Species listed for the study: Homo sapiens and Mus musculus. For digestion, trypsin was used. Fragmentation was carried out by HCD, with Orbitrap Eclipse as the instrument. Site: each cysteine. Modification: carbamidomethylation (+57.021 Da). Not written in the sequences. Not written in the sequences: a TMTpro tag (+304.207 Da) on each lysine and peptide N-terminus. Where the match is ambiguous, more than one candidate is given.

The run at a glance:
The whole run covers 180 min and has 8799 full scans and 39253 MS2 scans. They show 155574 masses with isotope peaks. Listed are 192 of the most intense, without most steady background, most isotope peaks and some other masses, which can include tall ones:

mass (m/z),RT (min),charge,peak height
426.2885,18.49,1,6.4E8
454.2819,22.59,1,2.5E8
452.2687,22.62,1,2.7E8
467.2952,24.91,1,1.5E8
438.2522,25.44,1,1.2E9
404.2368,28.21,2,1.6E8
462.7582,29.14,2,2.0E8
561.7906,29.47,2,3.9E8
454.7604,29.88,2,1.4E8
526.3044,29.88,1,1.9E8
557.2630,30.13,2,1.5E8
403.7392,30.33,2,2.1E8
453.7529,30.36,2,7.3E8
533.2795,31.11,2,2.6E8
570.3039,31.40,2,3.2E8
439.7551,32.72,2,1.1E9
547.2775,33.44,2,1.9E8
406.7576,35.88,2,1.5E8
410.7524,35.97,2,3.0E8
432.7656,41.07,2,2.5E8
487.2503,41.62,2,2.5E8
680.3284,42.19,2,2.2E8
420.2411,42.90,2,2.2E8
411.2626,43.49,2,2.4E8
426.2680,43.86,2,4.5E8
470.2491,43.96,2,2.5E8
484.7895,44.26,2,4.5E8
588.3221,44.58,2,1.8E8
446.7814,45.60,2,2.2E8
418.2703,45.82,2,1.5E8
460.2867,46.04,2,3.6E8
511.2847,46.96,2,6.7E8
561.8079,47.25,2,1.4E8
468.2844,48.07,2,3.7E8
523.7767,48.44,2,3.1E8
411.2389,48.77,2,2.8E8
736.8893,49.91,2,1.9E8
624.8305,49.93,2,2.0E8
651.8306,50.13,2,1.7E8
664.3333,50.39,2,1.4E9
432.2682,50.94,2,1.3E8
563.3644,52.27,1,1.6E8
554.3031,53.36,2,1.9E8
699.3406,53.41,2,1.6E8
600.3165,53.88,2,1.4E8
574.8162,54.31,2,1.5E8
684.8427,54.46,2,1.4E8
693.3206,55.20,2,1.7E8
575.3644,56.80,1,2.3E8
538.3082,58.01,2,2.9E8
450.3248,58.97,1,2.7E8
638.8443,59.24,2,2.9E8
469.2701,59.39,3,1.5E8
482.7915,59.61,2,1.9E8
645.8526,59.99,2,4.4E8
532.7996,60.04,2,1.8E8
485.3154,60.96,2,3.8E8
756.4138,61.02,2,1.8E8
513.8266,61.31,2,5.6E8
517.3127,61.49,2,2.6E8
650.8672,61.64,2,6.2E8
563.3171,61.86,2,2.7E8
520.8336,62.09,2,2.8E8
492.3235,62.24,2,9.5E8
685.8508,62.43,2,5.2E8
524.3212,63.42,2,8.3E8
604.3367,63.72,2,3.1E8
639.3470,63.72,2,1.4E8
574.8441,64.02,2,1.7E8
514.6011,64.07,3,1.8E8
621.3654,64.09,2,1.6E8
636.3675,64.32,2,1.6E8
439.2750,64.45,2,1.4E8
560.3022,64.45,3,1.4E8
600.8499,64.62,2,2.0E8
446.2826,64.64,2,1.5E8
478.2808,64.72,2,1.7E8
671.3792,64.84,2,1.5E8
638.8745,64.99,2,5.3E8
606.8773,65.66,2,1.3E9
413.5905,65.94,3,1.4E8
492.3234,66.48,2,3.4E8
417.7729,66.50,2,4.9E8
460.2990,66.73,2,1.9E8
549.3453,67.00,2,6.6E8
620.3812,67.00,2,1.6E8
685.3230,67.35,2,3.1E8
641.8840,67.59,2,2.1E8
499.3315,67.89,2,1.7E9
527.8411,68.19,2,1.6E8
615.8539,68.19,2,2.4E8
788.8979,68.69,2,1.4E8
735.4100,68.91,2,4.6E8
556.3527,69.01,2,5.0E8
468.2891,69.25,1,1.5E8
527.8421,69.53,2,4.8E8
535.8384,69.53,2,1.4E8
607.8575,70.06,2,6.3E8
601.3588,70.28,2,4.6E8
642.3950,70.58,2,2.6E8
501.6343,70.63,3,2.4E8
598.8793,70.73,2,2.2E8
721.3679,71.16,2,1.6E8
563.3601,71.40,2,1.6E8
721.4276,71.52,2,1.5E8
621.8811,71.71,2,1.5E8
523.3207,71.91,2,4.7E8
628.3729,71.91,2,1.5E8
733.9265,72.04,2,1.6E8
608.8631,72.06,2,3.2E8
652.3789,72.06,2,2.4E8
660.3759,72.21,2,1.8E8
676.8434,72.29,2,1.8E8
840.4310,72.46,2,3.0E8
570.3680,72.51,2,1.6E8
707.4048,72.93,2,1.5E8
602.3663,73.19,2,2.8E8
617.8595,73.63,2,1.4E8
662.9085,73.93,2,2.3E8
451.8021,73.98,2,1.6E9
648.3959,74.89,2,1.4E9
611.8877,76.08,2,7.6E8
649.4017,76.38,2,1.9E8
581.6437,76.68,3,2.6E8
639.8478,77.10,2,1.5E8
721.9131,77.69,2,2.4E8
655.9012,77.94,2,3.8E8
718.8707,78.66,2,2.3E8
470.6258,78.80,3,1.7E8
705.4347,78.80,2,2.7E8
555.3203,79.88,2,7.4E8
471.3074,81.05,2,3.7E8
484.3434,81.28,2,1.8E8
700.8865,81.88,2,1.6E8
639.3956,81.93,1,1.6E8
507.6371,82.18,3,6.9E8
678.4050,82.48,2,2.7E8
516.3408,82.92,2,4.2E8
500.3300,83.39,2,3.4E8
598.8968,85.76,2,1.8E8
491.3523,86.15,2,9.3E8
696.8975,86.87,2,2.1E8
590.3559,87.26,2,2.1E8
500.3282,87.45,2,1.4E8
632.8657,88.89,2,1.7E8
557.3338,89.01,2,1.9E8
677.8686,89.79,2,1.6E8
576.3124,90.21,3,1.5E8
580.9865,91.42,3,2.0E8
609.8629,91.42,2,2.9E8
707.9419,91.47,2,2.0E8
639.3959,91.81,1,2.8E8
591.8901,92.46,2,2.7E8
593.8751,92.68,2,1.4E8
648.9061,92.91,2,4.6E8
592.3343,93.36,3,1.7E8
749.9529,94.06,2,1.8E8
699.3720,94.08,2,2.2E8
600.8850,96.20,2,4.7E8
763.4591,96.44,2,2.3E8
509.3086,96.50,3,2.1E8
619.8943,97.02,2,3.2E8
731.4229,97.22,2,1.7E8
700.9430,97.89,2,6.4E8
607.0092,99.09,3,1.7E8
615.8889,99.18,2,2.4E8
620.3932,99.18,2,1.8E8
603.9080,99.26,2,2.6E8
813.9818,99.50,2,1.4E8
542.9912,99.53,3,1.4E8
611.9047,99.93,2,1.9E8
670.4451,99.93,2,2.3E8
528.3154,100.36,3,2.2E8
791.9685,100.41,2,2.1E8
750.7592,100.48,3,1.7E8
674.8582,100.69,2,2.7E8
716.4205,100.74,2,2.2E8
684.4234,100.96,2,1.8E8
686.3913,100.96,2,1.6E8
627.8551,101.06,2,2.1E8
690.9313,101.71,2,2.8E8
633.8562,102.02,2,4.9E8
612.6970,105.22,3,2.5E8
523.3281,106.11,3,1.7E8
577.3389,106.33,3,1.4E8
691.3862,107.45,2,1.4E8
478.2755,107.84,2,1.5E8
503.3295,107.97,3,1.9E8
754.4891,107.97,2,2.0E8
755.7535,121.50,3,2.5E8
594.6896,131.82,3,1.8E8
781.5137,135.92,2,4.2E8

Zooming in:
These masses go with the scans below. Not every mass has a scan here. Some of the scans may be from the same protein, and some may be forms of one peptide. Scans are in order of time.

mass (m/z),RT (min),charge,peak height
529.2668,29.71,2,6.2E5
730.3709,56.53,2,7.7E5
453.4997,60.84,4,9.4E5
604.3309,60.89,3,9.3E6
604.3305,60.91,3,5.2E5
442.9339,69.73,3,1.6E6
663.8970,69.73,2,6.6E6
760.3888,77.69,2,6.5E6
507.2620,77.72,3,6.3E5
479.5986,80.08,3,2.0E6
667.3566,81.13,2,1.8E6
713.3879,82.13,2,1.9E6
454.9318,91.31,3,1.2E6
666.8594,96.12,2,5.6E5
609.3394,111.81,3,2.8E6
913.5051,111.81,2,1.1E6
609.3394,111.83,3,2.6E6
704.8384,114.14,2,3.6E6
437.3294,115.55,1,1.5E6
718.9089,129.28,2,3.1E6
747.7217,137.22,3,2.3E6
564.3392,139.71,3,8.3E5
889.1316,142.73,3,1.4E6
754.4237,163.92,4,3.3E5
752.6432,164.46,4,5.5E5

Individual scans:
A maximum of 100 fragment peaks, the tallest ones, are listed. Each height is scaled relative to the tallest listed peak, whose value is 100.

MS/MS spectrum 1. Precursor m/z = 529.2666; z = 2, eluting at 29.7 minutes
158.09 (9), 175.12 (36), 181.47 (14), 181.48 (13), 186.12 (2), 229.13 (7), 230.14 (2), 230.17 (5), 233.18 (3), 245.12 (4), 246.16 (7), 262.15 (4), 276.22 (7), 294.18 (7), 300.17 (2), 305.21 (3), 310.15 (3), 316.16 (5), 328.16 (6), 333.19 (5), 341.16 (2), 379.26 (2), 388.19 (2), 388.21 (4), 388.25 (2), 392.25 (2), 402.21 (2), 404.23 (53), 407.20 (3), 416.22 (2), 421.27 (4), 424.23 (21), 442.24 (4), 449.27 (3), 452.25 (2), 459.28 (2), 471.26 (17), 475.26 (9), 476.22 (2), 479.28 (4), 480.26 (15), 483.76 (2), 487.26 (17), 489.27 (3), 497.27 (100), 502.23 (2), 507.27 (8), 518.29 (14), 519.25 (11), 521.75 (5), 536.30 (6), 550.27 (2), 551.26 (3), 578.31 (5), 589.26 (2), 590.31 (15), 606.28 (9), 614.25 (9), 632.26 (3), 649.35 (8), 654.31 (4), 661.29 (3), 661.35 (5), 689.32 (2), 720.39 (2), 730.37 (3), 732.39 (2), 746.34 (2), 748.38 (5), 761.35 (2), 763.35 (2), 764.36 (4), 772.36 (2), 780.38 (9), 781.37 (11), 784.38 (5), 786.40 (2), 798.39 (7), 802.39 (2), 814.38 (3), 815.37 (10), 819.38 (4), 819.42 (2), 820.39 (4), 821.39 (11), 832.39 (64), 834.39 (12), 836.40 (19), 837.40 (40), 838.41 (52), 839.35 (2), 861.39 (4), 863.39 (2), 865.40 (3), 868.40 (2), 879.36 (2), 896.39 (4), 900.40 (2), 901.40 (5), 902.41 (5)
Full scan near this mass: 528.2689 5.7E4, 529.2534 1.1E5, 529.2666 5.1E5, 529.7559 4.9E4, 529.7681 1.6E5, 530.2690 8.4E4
Best hit: M(ox)SDASAR
Chance of being right: 0.99
Protein: Brain-enriched guanylate kinase-associated protein (Begain, Q68EF6)
Matched peaks: 175.12 (y1) | 246.16 (y2) | 333.19 (y3) | 404.23 (y4) | 519.25 (y5) | 606.28 (y6) | 452.25 (b1) | 654.31 (b3) | 158.09 (y1-NH3) | 229.13 (y2-NH3) | 316.16 (y3-NH3) | 502.23 (y5-NH3) | 589.26 (y6-NH3) | 590.31 (b3-CH4SO) | 661.35 (b4-CH4SO) | 748.38 (b5-CH4SO) | 865.40 (b6-H2O) | 497.27 (precursor-CH4SO²⁺) | 305.21 (tag ion)

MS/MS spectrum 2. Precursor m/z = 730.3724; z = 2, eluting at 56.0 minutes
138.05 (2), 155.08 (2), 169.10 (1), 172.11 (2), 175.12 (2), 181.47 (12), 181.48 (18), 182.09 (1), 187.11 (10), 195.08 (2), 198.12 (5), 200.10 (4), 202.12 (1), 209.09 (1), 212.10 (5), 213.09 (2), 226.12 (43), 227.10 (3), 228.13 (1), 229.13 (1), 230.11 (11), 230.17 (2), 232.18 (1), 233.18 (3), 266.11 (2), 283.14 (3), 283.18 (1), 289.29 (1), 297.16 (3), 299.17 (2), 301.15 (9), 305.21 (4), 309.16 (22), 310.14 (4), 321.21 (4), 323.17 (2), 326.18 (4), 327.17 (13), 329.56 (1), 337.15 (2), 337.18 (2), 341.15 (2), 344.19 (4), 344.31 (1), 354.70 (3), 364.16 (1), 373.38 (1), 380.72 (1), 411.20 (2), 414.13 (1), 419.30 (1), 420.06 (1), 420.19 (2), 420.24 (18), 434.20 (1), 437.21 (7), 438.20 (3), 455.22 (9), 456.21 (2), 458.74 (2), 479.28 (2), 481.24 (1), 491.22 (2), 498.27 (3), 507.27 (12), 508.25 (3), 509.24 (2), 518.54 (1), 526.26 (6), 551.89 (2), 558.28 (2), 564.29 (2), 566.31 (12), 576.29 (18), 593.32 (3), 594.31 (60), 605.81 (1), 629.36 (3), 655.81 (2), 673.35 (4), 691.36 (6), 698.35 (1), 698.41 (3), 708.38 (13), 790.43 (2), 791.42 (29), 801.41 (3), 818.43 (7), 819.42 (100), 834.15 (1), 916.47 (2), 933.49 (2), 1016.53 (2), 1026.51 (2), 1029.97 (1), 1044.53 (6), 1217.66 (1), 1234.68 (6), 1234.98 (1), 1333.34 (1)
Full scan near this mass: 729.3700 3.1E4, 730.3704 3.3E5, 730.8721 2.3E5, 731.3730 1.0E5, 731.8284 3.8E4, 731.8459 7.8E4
Best hit: N(deam)SSPQPQTQAP
Chance of being right: 0.99
Protein: Purkinje cell protein 2 (Pcp2, P12660)
Matched peaks: 187.11 (y2) | 420.24 (b1) | 507.27 (b2) | 594.31 (b3) | 691.36 (b4) | 819.42 (b5) | 916.47 (b6) | 1044.53 (b7) | 169.10 (y2-H2O) | 297.16 (y3-H2O) | 526.26 (y5-H2O) | 576.29 (b3-H2O) | 673.35 (b4-H2O) | 801.41 (b5-H2O) | 1026.51 (b7-H2O) | 479.28 (a2) | 566.31 (a3) | 791.42 (a5) | 1016.53 (a7) | 172.11 (int. QA-CO) | 198.12 (int. PQ-CO) | 200.10 (int. QA) | 202.12 (int. QT-CO) | 212.10 (int. QT-H2O) | 226.12 (int. PQ) | 230.11 (int. QT) | 283.14 (int. TQA-H2O) | 301.15 (int. TQA) | 309.16 (int. PQT-H2O) | 323.17 (int. PQP) | 327.17 (int. PQT) | 455.22 (int. QPQT) | 305.21 (tag ion)

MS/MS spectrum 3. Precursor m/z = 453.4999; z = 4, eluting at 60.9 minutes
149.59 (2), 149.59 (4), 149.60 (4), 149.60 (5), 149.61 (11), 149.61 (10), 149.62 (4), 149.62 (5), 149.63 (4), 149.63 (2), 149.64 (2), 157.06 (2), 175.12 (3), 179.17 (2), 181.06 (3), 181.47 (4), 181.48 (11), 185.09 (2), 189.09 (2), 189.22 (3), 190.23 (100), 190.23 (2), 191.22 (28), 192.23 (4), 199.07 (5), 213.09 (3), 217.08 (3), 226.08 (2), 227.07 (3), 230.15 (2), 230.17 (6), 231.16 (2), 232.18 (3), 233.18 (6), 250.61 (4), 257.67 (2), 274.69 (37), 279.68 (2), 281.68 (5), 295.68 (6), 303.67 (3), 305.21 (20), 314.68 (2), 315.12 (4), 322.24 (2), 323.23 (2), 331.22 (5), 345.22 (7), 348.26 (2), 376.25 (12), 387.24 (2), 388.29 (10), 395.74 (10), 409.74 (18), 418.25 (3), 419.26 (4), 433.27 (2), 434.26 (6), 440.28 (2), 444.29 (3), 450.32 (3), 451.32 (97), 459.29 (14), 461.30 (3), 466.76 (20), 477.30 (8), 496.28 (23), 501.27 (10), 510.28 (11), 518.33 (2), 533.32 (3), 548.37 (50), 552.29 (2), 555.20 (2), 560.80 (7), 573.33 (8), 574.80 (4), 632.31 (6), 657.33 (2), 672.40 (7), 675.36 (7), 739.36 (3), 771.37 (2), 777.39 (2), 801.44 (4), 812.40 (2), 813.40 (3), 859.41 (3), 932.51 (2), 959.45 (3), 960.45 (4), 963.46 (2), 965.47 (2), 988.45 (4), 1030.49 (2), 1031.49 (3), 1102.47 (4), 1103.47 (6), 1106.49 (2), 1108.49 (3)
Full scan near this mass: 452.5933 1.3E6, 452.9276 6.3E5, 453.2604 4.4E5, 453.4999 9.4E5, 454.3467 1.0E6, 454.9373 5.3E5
Best hit: REVENSEDPK
Chance of being right: 0.99
Protein: Vinculin (Vcl, Q64727)
Matched peaks: 451.32 (y1) | 548.37 (y2) | 274.69 (y2²⁺) | 231.16 (b1²⁺) | 295.68 (b2²⁺) | 345.22 (b3²⁺) | 409.74 (b4²⁺) | 932.51 (b5) | 466.76 (b5²⁺) | 510.28 (b6²⁺) | 574.80 (b7²⁺) | 632.31 (b8²⁺) | 573.33 (b2-NH3) | 672.40 (b3-NH3) | 801.44 (b4-NH3) | 501.27 (b6-H2O²⁺) | 305.21 (tag ion)

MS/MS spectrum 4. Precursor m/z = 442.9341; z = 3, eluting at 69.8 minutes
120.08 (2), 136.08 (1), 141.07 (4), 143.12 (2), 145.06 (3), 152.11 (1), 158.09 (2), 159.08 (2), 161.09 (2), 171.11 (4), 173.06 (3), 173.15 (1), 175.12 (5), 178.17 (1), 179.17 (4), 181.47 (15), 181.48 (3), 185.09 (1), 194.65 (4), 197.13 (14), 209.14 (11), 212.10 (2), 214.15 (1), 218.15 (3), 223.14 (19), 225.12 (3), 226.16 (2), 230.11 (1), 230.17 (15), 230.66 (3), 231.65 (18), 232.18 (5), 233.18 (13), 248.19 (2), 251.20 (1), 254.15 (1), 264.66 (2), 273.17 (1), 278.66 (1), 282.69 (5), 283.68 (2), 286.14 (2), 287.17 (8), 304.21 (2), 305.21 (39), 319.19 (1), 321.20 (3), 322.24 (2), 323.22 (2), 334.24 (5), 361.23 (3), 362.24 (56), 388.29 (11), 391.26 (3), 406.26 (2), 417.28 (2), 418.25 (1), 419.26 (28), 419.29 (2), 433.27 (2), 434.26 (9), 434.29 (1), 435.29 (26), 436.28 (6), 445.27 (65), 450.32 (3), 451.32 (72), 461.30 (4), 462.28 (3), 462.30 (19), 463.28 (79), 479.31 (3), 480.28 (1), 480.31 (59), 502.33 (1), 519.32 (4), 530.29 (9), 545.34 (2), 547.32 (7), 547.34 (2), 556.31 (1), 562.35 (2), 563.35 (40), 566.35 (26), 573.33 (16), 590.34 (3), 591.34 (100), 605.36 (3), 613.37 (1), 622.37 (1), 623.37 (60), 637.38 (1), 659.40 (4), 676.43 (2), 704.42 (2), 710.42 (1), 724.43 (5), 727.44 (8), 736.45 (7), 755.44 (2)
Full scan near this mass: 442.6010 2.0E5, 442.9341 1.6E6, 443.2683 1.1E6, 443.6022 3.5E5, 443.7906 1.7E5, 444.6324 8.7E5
Best hit: GTQLGDK
Chance of being right: 0.99
Protein: Guided entry of tail-anchored proteins factor CAMLG (Camlg, P49070)
Matched peaks: 451.32 (y1) | 226.16 (y1²⁺) | 566.35 (y2) | 283.68 (y2²⁺) | 623.37 (y3) | 736.45 (y4) | 362.24 (b1) | 463.28 (b2) | 591.34 (b3) | 704.42 (b4) | 434.29 (y1-NH3) | 605.36 (y3-H2O) | 445.27 (b2-H2O) | 573.33 (b3-H2O) | 334.24 (a1) | 435.29 (a2) | 563.35 (a3) | 676.43 (a4) | 143.12 (int. LG-CO) | 145.06 (int. GD-CO) | 171.11 (int. LG) | 173.06 (int. GD) | 212.10 (int. TQ-H2O) | 230.11 (int. TQ) | 286.14 (int. LGD) | 305.21 (tag ion)

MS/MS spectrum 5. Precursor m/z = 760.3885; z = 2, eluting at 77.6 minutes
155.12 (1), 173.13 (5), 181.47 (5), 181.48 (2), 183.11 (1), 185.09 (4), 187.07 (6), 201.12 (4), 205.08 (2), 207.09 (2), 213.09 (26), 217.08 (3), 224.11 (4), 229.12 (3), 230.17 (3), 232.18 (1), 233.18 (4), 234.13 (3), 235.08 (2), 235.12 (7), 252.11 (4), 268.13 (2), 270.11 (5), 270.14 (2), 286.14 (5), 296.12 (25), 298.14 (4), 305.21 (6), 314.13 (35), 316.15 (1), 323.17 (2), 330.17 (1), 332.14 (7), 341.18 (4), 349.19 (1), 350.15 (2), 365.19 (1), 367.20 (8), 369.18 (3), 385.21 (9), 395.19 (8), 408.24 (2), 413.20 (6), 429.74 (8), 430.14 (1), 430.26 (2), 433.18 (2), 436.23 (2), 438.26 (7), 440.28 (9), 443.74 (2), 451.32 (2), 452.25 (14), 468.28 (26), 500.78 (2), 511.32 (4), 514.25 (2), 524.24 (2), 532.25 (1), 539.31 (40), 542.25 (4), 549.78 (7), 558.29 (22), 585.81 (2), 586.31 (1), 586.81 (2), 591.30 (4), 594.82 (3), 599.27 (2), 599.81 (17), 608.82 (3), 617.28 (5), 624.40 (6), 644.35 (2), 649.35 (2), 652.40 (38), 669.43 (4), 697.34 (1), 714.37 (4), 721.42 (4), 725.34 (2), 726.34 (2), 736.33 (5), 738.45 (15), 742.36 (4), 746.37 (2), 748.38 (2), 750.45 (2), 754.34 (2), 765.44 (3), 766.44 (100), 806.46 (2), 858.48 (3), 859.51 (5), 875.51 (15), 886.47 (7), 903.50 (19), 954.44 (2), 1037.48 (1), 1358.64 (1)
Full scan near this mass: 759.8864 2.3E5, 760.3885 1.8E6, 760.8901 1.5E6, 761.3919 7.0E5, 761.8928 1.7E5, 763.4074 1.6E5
Best hit: YALNHPDTVEG
Chance of being right: 0.99
Protein: Protein NDRG2 (Ndrg2, Q9QYG0)
Matched peaks: 205.08 (y2) | 617.28 (y6) | 754.34 (y7) | 468.28 (b1) | 539.31 (b2) | 652.40 (b3) | 766.44 (b4) | 903.50 (b5) | 452.25 (b5²⁺) | 500.78 (b6²⁺) | 558.29 (b7²⁺) | 608.82 (b8²⁺) | 187.07 (y2-H2O) | 286.14 (y3-H2O) | 599.27 (y6-H2O) | 736.33 (y7-H2O) | 886.47 (b5-NH3) | 443.74 (b5-NH3²⁺) | 549.78 (b7-NH3²⁺) | 599.81 (b8-H2O²⁺) | 649.35 (b9-H2O²⁺) | 440.28 (a1) | 511.32 (a2) | 624.40 (a3) | 738.45 (a4) | 875.51 (a5) | 173.13 (int. TV-CO) | 183.11 (int. TV-H2O) | 185.09 (int. PD-CO) | 201.12 (int. TV) | 213.09 (int. PD) | 217.08 (int. DT) | 224.11 (int. NH-CO) | 229.12 (int. VE) | 235.12 (int. HP) | 252.11 (int. NH) | 296.12 (int. PDT-H2O) | 298.14 (int. DTV-H2O) | 314.13 (int. PDT) | 316.15 (int. DTV) | 330.17 (int. TVE) | 350.15 (int. HPD) | 365.19 (int. LNH) | 413.20 (int. PDTV) | 436.23 (int. ALNH) | 542.25 (int. PDTVE) | 305.21 (tag ion)

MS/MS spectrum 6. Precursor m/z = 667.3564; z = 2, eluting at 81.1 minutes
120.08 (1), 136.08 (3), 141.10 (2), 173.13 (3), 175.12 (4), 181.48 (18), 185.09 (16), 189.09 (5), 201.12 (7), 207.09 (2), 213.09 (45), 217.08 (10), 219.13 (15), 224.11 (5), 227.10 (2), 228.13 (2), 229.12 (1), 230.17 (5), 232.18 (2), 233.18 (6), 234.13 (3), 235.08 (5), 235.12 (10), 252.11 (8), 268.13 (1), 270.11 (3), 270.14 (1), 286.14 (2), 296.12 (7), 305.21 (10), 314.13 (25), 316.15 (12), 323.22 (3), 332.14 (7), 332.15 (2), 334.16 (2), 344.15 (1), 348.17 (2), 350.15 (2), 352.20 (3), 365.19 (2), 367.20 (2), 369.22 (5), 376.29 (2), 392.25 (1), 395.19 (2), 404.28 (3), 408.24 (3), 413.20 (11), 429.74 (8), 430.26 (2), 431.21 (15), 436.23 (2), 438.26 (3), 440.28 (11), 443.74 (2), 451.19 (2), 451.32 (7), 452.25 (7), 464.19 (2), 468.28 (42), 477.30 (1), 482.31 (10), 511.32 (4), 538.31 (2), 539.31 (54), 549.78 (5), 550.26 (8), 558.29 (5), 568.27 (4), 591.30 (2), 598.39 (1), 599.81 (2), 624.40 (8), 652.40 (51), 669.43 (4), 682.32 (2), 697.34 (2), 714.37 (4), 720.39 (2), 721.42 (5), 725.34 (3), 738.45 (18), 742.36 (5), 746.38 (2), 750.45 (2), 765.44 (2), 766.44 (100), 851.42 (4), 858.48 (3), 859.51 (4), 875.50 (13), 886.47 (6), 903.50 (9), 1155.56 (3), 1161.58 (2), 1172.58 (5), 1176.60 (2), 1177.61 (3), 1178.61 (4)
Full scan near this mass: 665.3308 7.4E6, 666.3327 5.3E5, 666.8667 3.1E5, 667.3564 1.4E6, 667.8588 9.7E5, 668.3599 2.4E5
Against scan 5, the neutral mass is about 186.06 Da lighter. The peaks in common include scan 5's b1, b2, b3, b4, b5, b5²⁺ and b7²⁺. Moved by the same mass: scan 5's y6 to 431.21 (y4 here), y7 to 568.27 (y5 here).
Best hit: YALNHPDTV
Chance of being right: 0.99
Protein: Protein NDRG2 (Ndrg2, Q9QYG0)
Matched peaks: 219.13 (y2) | 334.16 (y3) | 431.21 (y4) | 568.27 (y5) | 682.32 (y6) | 468.28 (b1) | 539.31 (b2) | 652.40 (b3) | 766.44 (b4) | 903.50 (b5) | 452.25 (b5²⁺) | 558.29 (b7²⁺) | 201.12 (y2-H2O) | 316.15 (y3-H2O) | 413.20 (y4-H2O) | 550.26 (y5-H2O) | 886.47 (b5-NH3) | 443.74 (b5-NH3²⁺) | 549.78 (b7-NH3²⁺) | 599.81 (b8-H2O²⁺) | 440.28 (a1) | 511.32 (a2) | 624.40 (a3) | 738.45 (a4) | 875.50 (a5) | 185.09 (int. PD-CO) | 189.09 (int. DT-CO) | 213.09 (int. PD) | 217.08 (int. DT) | 224.11 (int. NH-CO) | 228.13 (int. LN) | 235.12 (int. HP) | 252.11 (int. NH) | 296.12 (int. PDT-H2O) | 314.13 (int. PDT) | 350.15 (int. HPD) | 365.19 (int. LNH) | 436.23 (int. ALNH) | 451.19 (int. HPDT) | 464.19 (int. NHPD) | 136.08 (imm Y) | 305.21 (tag ion)

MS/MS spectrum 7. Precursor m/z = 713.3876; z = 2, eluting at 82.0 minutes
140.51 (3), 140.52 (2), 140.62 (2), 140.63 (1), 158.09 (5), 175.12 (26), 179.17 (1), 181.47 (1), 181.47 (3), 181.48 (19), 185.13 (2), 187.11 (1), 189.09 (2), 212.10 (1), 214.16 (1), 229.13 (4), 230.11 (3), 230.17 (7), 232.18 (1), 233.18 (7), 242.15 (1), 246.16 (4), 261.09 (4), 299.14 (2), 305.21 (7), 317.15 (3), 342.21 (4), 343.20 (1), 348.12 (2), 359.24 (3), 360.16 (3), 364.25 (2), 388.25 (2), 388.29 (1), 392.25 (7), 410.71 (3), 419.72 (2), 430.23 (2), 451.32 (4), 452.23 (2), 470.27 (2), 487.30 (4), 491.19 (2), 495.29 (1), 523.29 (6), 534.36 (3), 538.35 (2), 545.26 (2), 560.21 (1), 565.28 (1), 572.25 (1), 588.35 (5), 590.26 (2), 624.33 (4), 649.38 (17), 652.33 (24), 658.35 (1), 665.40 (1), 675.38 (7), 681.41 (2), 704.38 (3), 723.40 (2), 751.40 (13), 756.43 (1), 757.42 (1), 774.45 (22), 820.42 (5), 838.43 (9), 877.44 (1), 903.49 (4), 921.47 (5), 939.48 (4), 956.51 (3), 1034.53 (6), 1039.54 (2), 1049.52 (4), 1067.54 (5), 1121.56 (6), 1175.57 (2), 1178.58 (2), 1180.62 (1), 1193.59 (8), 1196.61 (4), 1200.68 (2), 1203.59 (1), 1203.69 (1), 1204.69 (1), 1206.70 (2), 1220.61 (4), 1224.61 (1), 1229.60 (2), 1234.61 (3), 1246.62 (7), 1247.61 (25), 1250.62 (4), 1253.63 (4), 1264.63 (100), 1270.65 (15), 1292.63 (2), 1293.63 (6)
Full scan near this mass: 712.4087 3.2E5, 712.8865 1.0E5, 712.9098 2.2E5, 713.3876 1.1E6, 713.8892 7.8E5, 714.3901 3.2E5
Best hit: SMEVSTQLAR
Chance of being right: 0.99
Protein: Structural maintenance of chromosomes protein 3 (Smc3, Q9CW03)
Matched peaks: 175.12 (y1) | 246.16 (y2) | 359.24 (y3) | 487.30 (y4) | 588.35 (y5) | 675.38 (y6) | 774.45 (y7) | 903.49 (y8) | 1034.53 (y9) | 392.25 (b1) | 523.29 (b2) | 652.33 (b3) | 751.40 (b4) | 838.43 (b5) | 939.48 (b6) | 1067.54 (b7) | 1180.62 (b8) | 158.09 (y1-NH3) | 229.13 (y2-NH3) | 342.21 (y3-NH3) | 470.27 (y4-NH3) | 658.35 (y6-NH3) | 756.43 (y7-H2O) | 757.42 (y7-NH3) | 820.42 (b5-H2O) | 921.47 (b6-H2O) | 1049.52 (b7-H2O) | 364.25 (a1) | 495.29 (a2) | 624.33 (a3) | 723.40 (a4) | 1039.54 (a7) | 704.38 (precursor-H2O²⁺) | 299.14 (int. STQ-H2O) | 317.15 (int. STQ) | 343.20 (int. TQL) | 360.16 (int. MEV) | 430.23 (int. STQL) | 305.21 (tag ion)

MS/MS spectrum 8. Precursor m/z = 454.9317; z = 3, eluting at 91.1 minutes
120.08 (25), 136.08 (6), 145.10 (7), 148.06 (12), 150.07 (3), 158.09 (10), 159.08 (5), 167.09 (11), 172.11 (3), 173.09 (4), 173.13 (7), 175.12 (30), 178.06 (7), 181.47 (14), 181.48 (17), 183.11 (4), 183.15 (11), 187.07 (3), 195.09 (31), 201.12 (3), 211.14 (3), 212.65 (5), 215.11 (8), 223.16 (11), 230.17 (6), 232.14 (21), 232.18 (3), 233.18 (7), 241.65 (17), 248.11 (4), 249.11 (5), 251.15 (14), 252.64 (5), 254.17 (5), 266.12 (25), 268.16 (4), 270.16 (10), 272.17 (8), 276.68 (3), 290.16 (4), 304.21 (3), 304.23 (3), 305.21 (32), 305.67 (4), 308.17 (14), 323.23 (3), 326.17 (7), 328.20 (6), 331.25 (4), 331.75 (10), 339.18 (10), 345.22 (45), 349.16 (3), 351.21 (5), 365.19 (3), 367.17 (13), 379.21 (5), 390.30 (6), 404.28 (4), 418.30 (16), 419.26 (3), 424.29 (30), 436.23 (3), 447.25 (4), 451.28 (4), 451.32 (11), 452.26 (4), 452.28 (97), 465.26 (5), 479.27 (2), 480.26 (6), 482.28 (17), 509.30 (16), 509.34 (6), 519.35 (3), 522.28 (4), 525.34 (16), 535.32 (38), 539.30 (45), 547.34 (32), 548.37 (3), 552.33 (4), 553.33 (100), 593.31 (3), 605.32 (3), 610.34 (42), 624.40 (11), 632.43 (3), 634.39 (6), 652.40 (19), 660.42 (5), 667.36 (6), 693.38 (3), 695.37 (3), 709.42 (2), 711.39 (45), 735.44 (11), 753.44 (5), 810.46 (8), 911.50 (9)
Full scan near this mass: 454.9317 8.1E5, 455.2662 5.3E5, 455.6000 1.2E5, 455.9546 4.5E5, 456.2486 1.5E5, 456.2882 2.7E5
Best hit: FTVTAGHLGR
Chance of being right: 0.99
Protein: Zinc finger ZZ-type and EF-hand domain-containing protein 1 (Zzef1, Q5SSH7)
Matched peaks: 175.12 (y1) | 232.14 (y2) | 345.22 (y3) | 482.28 (y4) | 241.65 (y4²⁺) | 539.30 (y5) | 270.16 (y5²⁺) | 610.34 (y6) | 305.67 (y6²⁺) | 711.39 (y7) | 810.46 (y8) | 911.50 (y9) | 452.28 (b1) | 553.33 (b2) | 652.40 (b3) | 753.44 (b4) | 158.09 (y1-NH3) | 215.11 (y2-NH3) | 328.20 (y3-NH3) | 465.26 (y4-NH3) | 522.28 (y5-NH3) | 593.31 (y6-NH3) | 693.38 (y7-H2O) | 447.25 (y9-H2O²⁺) | 535.32 (b2-H2O) | 634.39 (b3-H2O) | 735.44 (b4-H2O) | 424.29 (a1) | 525.34 (a2) | 624.40 (a3) | 145.10 (int. TA-CO) | 167.09 (int. GH-CO) | 173.09 (int. TA) | 173.13 (int. TV-CO) | 183.11 (int. TV-H2O) | 195.09 (int. GH) | 201.12 (int. TV) | 223.16 (int. HL-CO) | 251.15 (int. HL) | 266.12 (int. AGH) | 308.17 (int. GHL) | 365.19 (int. GHLG) | 367.17 (int. TAGH) | 379.21 (int. AGHL) | 120.08 (imm F) | 305.21 (tag ion)

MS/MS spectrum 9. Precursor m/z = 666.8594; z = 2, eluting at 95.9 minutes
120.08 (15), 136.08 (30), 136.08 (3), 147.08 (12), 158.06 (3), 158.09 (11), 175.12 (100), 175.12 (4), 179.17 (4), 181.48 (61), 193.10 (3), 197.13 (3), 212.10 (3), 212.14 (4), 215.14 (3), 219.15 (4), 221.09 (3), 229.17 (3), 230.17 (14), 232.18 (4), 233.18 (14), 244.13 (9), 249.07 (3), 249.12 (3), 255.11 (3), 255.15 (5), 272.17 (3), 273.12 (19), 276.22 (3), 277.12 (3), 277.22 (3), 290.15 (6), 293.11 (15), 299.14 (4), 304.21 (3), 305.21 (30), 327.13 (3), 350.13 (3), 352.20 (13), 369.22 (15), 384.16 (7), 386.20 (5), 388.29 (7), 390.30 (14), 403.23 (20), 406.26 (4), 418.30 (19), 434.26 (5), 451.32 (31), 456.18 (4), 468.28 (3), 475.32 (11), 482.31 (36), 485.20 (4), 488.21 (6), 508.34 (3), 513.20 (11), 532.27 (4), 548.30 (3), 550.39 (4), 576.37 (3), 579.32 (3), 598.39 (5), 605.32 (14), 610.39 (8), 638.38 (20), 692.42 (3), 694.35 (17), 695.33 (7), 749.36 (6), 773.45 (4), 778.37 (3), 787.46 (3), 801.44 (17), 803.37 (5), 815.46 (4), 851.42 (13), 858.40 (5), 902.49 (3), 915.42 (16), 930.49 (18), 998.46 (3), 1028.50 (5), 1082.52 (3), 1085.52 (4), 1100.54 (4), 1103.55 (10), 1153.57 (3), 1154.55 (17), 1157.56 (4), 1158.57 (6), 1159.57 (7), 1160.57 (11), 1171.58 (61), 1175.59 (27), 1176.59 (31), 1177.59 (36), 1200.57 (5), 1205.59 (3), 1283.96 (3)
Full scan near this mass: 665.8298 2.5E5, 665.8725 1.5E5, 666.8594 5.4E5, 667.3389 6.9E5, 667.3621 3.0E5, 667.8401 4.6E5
Best hit: IGYYEIDR
Chance of being right: 0.99
Protein: Serine/threonine-protein kinase SIK3 (Sik3, Q6P4S6)
Matched peaks: 175.12 (y1) | 290.15 (y2) | 403.23 (y3) | 532.27 (y4) | 695.33 (y5) | 858.40 (y6) | 915.42 (y7) | 418.30 (b1) | 475.32 (b2) | 638.38 (b3) | 801.44 (b4) | 930.49 (b5) | 158.09 (y1-NH3) | 273.12 (y2-NH3) | 386.20 (y3-NH3) | 390.30 (a1) | 610.39 (a3) | 773.45 (a4) | 902.49 (a5) | 384.16 (int. GYY) | 456.18 (int. YYE) | 513.20 (int. GYYE) | 136.08 (imm Y) | 305.21 (tag ion)

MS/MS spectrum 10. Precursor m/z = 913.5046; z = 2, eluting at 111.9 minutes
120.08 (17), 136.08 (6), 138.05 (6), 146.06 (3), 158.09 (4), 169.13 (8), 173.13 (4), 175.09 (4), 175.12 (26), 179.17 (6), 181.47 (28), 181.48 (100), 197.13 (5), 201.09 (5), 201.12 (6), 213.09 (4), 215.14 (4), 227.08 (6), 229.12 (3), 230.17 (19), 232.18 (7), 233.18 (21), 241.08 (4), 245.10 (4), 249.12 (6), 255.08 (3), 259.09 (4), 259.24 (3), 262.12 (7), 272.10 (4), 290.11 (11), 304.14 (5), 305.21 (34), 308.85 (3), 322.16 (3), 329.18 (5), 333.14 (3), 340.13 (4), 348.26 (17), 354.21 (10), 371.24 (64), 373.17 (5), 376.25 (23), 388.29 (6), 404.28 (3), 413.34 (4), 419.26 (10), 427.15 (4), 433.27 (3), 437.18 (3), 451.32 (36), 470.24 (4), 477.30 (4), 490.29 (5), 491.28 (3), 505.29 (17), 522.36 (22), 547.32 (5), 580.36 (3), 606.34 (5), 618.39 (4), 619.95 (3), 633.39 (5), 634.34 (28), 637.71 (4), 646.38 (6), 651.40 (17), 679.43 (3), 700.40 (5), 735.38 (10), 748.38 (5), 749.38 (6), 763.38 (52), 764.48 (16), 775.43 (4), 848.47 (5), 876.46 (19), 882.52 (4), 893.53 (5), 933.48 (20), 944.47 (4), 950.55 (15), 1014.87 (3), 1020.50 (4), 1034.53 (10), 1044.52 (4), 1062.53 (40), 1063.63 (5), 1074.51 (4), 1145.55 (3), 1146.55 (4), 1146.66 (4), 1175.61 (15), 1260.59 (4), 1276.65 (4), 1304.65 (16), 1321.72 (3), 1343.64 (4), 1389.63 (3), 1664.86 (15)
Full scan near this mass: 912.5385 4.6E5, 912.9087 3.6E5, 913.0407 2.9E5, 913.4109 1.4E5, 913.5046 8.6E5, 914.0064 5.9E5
Best hit: AEEELGELEAK
Chance of being right: 0.99
Protein: Structural maintenance of chromosomes protein 3 (Smc3, Q9CW03)
Matched peaks: 451.32 (y1) | 522.36 (y2) | 651.40 (y3) | 764.48 (y4) | 893.53 (y5) | 950.55 (y6) | 1063.63 (y7) | 1321.72 (y9) | 376.25 (b1) | 505.29 (b2) | 634.34 (b3) | 763.38 (b4) | 876.46 (b5) | 933.48 (b6) | 1062.53 (b7) | 1175.61 (b8) | 1304.65 (b9) | 633.39 (y3-H2O) | 1044.52 (b7-H2O) | 348.26 (a1) | 477.30 (a2) | 606.34 (a3) | 735.38 (a4) | 848.47 (a5) | 1034.53 (a7) | 305.21 (tag ion)

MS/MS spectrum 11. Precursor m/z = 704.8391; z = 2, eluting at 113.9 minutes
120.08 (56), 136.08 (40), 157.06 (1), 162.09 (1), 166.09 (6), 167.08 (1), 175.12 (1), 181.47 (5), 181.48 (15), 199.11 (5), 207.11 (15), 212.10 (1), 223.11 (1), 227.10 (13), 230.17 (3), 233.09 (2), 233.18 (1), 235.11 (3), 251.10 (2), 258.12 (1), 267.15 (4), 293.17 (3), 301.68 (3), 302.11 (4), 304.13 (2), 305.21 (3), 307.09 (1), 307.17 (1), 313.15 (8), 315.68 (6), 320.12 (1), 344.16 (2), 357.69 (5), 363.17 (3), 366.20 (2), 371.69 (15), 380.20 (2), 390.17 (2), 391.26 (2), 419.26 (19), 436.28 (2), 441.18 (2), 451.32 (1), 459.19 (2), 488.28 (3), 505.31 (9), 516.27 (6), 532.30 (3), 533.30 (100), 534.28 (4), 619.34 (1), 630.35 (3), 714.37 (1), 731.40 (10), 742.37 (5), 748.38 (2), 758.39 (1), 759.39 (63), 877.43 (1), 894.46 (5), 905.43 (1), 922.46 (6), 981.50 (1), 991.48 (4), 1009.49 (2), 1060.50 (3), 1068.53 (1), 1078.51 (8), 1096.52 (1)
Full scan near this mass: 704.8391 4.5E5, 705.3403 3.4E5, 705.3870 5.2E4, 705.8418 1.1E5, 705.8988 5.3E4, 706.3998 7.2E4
Best hit: NNPEYSSFF
Chance of being right: 0.99
Protein: V-type proton ATPase 16 kDa proteolipid subunit c (Atp6v0c, P63082)
Matched peaks: 166.09 (y1) | 313.15 (y2) | 419.26 (b1) | 533.30 (b2) | 630.35 (b3) | 759.39 (b4) | 922.46 (b5) | 1009.49 (b6) | 1096.52 (b7) | 516.27 (b2-NH3) | 742.37 (b4-NH3) | 905.43 (b5-NH3) | 991.48 (b6-H2O) | 1078.51 (b7-H2O) | 391.26 (a1) | 505.31 (a2) | 731.40 (a4) | 894.46 (a5) | 981.50 (a6) | 1068.53 (a7) | 199.11 (int. PE-CO) | 207.11 (int. SF-CO) | 212.10 (int. NP) | 223.11 (int. YS-CO) | 227.10 (int. PE) | 233.09 (int. YS-H2O) | 235.11 (int. SF) | 251.10 (int. YS) | 390.17 (int. PEY) | 120.08 (imm F) | 136.08 (imm Y) | 305.21 (tag ion)

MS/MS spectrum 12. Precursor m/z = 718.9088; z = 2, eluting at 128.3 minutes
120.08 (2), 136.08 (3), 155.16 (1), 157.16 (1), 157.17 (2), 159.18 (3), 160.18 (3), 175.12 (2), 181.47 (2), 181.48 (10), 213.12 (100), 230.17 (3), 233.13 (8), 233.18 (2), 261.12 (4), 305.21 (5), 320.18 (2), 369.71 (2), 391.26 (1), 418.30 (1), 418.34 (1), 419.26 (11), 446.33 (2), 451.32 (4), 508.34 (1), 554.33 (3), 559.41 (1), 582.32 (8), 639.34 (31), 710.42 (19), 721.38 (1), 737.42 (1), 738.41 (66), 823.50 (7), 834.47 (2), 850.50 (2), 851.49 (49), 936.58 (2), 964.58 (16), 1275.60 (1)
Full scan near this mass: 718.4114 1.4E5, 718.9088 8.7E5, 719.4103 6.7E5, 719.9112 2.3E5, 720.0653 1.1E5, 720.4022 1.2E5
Best hit: NYGVIIPYPP
Chance of being right: 0.99
Protein: Cytoplasmic FMR1-interacting protein 2 (Cyfip2, Q5SQX6)
Matched peaks: 213.12 (y2) | 419.26 (b1) | 582.32 (b2) | 639.34 (b3) | 738.41 (b4) | 851.49 (b5) | 964.58 (b6) | 721.38 (b4-NH3) | 834.47 (b5-NH3) | 391.26 (a1) | 554.33 (a2) | 710.42 (a4) | 823.50 (a5) | 936.58 (a6) | 233.13 (int. PY-CO) | 261.12 (int. PY) | 136.08 (imm Y) | 305.21 (tag ion)

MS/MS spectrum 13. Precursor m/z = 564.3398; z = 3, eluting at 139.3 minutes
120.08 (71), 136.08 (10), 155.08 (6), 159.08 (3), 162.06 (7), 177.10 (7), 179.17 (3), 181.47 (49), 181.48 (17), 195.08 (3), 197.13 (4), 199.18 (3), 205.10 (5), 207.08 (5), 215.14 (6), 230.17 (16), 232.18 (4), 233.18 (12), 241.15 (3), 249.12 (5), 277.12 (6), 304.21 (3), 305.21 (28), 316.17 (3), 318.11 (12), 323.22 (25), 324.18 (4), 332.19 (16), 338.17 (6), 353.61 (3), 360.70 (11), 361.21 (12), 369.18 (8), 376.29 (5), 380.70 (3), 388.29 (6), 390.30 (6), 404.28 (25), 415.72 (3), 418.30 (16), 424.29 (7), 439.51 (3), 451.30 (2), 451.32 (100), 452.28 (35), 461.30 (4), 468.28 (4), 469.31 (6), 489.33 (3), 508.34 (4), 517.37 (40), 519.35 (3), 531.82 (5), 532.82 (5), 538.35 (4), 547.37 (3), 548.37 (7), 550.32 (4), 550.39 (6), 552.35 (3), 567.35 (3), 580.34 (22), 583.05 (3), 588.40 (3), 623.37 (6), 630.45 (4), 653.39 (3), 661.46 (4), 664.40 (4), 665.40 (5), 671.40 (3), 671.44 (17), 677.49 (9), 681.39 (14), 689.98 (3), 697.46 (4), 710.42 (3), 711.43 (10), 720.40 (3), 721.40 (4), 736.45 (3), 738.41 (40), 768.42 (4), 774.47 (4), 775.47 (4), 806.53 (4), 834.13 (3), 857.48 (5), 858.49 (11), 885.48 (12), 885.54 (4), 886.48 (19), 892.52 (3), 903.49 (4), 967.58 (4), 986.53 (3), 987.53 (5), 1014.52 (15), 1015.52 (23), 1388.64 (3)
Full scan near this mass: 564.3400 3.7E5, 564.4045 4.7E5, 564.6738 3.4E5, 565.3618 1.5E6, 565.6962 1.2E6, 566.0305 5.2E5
Best hit: FQTGFEILK
Chance of being right: 0.99
Protein: Zinc finger ZZ-type and EF-hand domain-containing protein 1 (Zzef1, Q5SSH7)
Matched peaks: 451.32 (y1) | 677.49 (y3) | 806.53 (y4) | 452.28 (b1) | 580.34 (b2) | 681.39 (b3) | 738.41 (b4) | 885.48 (b5) | 1014.52 (b6) | 720.40 (b4-H2O) | 424.29 (a1) | 552.35 (a2) | 653.39 (a3) | 710.42 (a4) | 857.48 (a5) | 986.53 (a6) | 120.08 (imm F) | 305.21 (tag ion)

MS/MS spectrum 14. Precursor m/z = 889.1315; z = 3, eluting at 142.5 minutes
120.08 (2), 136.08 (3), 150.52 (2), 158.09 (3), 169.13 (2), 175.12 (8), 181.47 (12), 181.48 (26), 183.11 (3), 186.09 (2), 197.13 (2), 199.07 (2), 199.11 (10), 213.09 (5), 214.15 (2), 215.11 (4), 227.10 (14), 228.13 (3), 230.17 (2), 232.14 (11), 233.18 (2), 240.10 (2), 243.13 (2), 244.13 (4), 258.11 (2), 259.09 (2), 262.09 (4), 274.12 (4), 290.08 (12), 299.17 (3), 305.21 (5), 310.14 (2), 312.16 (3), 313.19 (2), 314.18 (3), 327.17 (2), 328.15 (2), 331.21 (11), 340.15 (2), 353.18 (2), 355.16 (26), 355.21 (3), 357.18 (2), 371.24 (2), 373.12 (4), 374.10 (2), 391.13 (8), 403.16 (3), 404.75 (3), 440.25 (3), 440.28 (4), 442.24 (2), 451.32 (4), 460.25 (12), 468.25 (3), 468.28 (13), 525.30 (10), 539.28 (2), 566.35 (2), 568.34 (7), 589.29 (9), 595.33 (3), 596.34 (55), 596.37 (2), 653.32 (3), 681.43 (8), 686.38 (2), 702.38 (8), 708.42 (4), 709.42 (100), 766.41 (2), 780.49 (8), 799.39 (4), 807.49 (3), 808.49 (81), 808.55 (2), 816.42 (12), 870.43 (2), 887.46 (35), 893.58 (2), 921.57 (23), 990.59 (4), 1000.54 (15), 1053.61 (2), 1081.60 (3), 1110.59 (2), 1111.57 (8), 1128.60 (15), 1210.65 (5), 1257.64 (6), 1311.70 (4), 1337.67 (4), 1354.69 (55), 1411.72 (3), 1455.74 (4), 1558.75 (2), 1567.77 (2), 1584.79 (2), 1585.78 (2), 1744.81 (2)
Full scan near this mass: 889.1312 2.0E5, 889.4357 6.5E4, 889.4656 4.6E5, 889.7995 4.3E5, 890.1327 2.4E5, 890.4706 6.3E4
Best hit: YGALVICETPEQIANLEEVGR
Chance of being right: 0.99
Protein: Elongation factor Ts, mitochondrial (Tsfm, Q9CZR8)
Matched peaks: 175.12 (y1) | 232.14 (y2) | 331.21 (y3) | 460.25 (y4) | 589.29 (y5) | 702.38 (y6) | 816.42 (y7) | 887.46 (y8) | 1000.54 (y9) | 1128.60 (y10) | 1257.64 (y11) | 1354.69 (y12) | 1455.74 (y13) | 1584.79 (y14) | 1744.81 (y15) | 468.28 (b1) | 525.30 (b2) | 596.34 (b3) | 709.42 (b4) | 808.49 (b5) | 921.57 (b6) | 1081.60 (b7) | 1210.65 (b8) | 1311.70 (b9) | 158.09 (y1-NH3) | 215.11 (y2-NH3) | 314.18 (y3-NH3) | 442.24 (y4-H2O) | 799.39 (y7-NH3) | 870.43 (y8-NH3) | 1110.59 (y10-H2O) | 1111.57 (y10-NH3) | 1337.67 (y12-NH3) | 1567.77 (y14-NH3) | 440.28 (a1) | 568.34 (a3) | 681.43 (a4) | 780.49 (a5) | 893.58 (a6) | 1053.61 (a7) | 186.09 (int. AN) | 199.11 (int. TP) | 227.10 (int. PE) | 228.13 (int. NL) | 240.10 (int. EQ-H2O) | 243.13 (int. LE) | 258.11 (int. EQ) | 259.09 (int. EE) | 262.09 (int. CE-CO) | 274.12 (int. IC) | 290.08 (int. CE) | 299.17 (int. IAN) | 310.14 (int. ETP-H2O) | 313.19 (int. QIA) | 328.15 (int. ETP) | 355.16 (int. PEQ) | 357.18 (int. NLE) | 373.12 (int. CET-H2O) | 391.13 (int. CET) | 403.16 (int. ICE) | 468.25 (int. PEQI) | 539.28 (int. PEQIA) | 653.32 (int. PEQIAN) | 136.08 (imm Y) | 305.21 (tag ion) | 1585.78 (y14 M+1)

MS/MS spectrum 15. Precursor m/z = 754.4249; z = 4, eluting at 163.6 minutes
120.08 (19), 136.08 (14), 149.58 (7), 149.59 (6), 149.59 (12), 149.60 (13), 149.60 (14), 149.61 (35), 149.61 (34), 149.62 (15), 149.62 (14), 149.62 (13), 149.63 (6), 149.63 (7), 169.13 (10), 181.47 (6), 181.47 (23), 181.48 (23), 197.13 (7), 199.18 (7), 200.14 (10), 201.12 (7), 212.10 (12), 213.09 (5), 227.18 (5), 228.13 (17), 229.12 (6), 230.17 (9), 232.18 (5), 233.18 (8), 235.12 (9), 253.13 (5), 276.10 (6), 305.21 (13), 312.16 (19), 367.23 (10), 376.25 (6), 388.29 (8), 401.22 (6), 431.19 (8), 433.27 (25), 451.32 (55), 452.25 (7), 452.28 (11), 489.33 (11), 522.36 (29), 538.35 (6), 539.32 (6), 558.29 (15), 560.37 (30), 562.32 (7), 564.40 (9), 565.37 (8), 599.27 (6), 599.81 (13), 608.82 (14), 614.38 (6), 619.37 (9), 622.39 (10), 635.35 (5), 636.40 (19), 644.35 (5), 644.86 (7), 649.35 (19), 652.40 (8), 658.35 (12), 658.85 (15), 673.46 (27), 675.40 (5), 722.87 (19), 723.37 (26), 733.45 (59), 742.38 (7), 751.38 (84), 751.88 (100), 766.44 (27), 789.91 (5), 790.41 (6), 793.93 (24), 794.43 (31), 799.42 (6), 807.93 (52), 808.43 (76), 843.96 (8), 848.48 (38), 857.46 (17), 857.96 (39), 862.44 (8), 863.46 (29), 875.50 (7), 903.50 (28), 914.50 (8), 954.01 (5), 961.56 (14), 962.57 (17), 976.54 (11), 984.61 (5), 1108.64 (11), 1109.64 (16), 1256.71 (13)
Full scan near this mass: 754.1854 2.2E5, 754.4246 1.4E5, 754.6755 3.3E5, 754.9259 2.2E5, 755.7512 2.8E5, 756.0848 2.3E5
Compared with scan 5, this peptide measures about 1494.91 Da heavier. Shared peaks include that scan's b2, b3, b4, b5, b5²⁺, b7²⁺ and b8²⁺.
Best hit: YALNHPDTVEGLVLINIDPNAK
Chance of being right: 0.99
Protein: Protein NDRG2 (Ndrg2, Q9QYG0)
Matched peaks: 451.32 (y1) | 522.36 (y2) | 636.40 (y3) | 733.45 (y4) | 367.23 (y4²⁺) | 848.48 (y5) | 961.56 (y6) | 539.32 (b2) | 652.40 (b3) | 766.44 (b4) | 903.50 (b5) | 452.25 (b5²⁺) | 558.29 (b7²⁺) | 608.82 (b8²⁺) | 658.35 (b9²⁺) | 722.87 (b10²⁺) | 751.38 (b11²⁺) | 807.93 (b12²⁺) | 857.46 (b13²⁺) | 619.37 (y3-NH3) | 599.81 (b8-H2O²⁺) | 649.35 (b9-H2O²⁺) | 742.38 (b11-H2O²⁺) | 875.50 (a5) | 599.27 (int. PDTVEG) | 136.08 (imm Y) | 305.21 (tag ion) | 658.85 (b9²⁺ M+1) | 723.37 (b10²⁺ M+1) | 751.88 (b11²⁺ M+1) | 808.43 (b12²⁺ M+1)

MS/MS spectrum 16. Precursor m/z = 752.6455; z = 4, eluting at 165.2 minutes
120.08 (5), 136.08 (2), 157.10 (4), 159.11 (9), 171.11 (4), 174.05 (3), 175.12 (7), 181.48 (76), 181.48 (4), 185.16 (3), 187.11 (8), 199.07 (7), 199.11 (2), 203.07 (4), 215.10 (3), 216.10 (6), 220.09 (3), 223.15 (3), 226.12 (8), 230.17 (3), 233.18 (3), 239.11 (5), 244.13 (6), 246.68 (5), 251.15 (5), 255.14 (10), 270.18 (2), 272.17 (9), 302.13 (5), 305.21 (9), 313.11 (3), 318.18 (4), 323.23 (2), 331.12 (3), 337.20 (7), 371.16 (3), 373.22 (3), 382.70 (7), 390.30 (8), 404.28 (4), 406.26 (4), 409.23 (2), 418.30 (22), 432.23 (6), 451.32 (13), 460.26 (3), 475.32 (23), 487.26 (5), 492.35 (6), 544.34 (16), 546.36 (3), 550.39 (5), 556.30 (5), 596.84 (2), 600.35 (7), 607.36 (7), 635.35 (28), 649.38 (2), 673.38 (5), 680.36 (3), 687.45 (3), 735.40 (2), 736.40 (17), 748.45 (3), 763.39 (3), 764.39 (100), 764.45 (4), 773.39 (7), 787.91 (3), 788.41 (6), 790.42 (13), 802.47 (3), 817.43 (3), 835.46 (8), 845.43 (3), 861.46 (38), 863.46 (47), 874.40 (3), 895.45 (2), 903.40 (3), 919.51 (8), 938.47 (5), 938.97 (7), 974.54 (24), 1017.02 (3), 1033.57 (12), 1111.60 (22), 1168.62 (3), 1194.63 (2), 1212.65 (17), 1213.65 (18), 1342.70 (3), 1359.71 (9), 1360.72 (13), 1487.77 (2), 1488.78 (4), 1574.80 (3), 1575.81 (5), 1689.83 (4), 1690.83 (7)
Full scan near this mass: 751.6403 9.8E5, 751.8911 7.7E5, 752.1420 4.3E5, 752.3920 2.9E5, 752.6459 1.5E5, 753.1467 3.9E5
Best hit: LGCEVLGVSVDSQFTHLAW(kyn)INTPR
Chance of being right: 0.90
Protein: Peroxiredoxin-2 (Prdx2, Q61171)
Matched peaks: 175.12 (y1) | 272.17 (y2) | 373.22 (y3) | 487.26 (y4) | 600.35 (y5) | 790.42 (y6) | 861.46 (y7) | 974.54 (y8) | 1111.60 (y9) | 556.30 (y9²⁺) | 1212.65 (y10) | 1359.71 (y11) | 680.36 (y11²⁺) | 1487.77 (y12) | 1574.80 (y13) | 787.91 (y13²⁺) | 1689.83 (y14) | 938.47 (y16²⁺) | 418.30 (b1) | 475.32 (b2) | 635.35 (b3) | 764.39 (b4) | 863.46 (b5) | 1033.57 (b7) | 255.14 (y2-NH3) | 773.39 (y6-NH3) | 1194.63 (y10-H2O) | 1342.70 (y11-NH3) | 390.30 (a1) | 607.36 (a3) | 736.40 (a4) | 835.46 (a5) | 157.10 (int. GV) | 159.11 (int. VS-CO) | 171.11 (int. LG) | 187.11 (int. VS) | 199.11 (int. TP) | 203.07 (int. DS) | 215.10 (int. VD) | 216.10 (int. SQ) | 223.15 (int. HL-CO) | 226.12 (int. GVS-H2O) | 239.11 (int. TH) | 244.13 (int. GVS) | 251.15 (int. HL) | 270.18 (int. VLG) | 302.13 (int. SVD) | 313.11 (int. DSQ-H2O) | 331.12 (int. DSQ) | 120.08 (imm F) | 305.21 (tag ion) | 938.97 (y16²⁺ M+1) | 1213.65 (y10 M+1) | 1360.72 (y11 M+1) | 1488.78 (y12 M+1) | 1575.81 (y13 M+1) | 1690.83 (y14 M+1)

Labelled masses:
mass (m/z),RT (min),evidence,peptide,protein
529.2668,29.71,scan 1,M(ox)SDASAR,Begain
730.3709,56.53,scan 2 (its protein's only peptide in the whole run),N(deam)SSPQPQTQAP,Pcp2 (rests on one peptide)
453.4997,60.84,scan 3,REVENSEDPK,Vcl
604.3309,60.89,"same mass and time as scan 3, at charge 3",REVENSEDPK,Vcl
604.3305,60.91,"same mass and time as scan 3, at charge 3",REVENSEDPK,Vcl
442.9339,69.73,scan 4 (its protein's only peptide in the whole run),GTQLGDK,Camlg (rests on one peptide)
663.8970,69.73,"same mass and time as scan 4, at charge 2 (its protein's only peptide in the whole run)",GTQLGDK,Camlg (rests on one peptide)
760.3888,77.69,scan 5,YALNHPDTVEG,Ndrg2
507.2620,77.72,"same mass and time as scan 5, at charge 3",YALNHPDTVEG,Ndrg2
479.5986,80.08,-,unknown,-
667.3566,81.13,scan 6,YALNHPDTV,Ndrg2
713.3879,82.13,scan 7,SMEVSTQLAR,Smc3
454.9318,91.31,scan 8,FTVTAGHLGR,Zzef1
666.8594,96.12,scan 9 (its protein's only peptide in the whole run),IGYYEIDR,Sik3 (rests on one peptide)
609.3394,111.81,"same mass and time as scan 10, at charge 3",AEEELGELEAK,Smc3
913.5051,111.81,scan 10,AEEELGELEAK,Smc3
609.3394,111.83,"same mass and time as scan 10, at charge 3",AEEELGELEAK,Smc3
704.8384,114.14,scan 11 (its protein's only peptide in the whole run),NNPEYSSFF,Atp6v0c (rests on one peptide)
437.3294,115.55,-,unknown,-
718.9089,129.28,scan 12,NYGVIIPYPP,Cyfip2
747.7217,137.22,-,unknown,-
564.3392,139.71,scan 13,FQTGFEILK,Zzef1
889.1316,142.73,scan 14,YGALVICETPEQIANLEEVGR,Tsfm
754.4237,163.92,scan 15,YALNHPDTVEGLVLINIDPNAK,Ndrg2
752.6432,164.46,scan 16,LGCEVLGVSVDSQFTHLAW(kyn)INTPR,Prdx2

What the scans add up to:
- Scans 5, 6 and 15: 3 peptides of Protein NDRG2 (Ndrg2, Q9QYG0). These scans cover residues 155-176 of its 371 residues.
- Scans 7 and 10: 2 peptides of Structural maintenance of chromosomes protein 3 (Smc3, Q9CW03). These scans cover residues 635-644 and 685-695 of its 1217 residues.
- Scans 8 and 13: 2 peptides of Zinc finger ZZ-type and EF-hand domain-containing protein 1 (Zzef1, Q5SSH7). These scans cover residues 2755-2773 of its 2924 residues.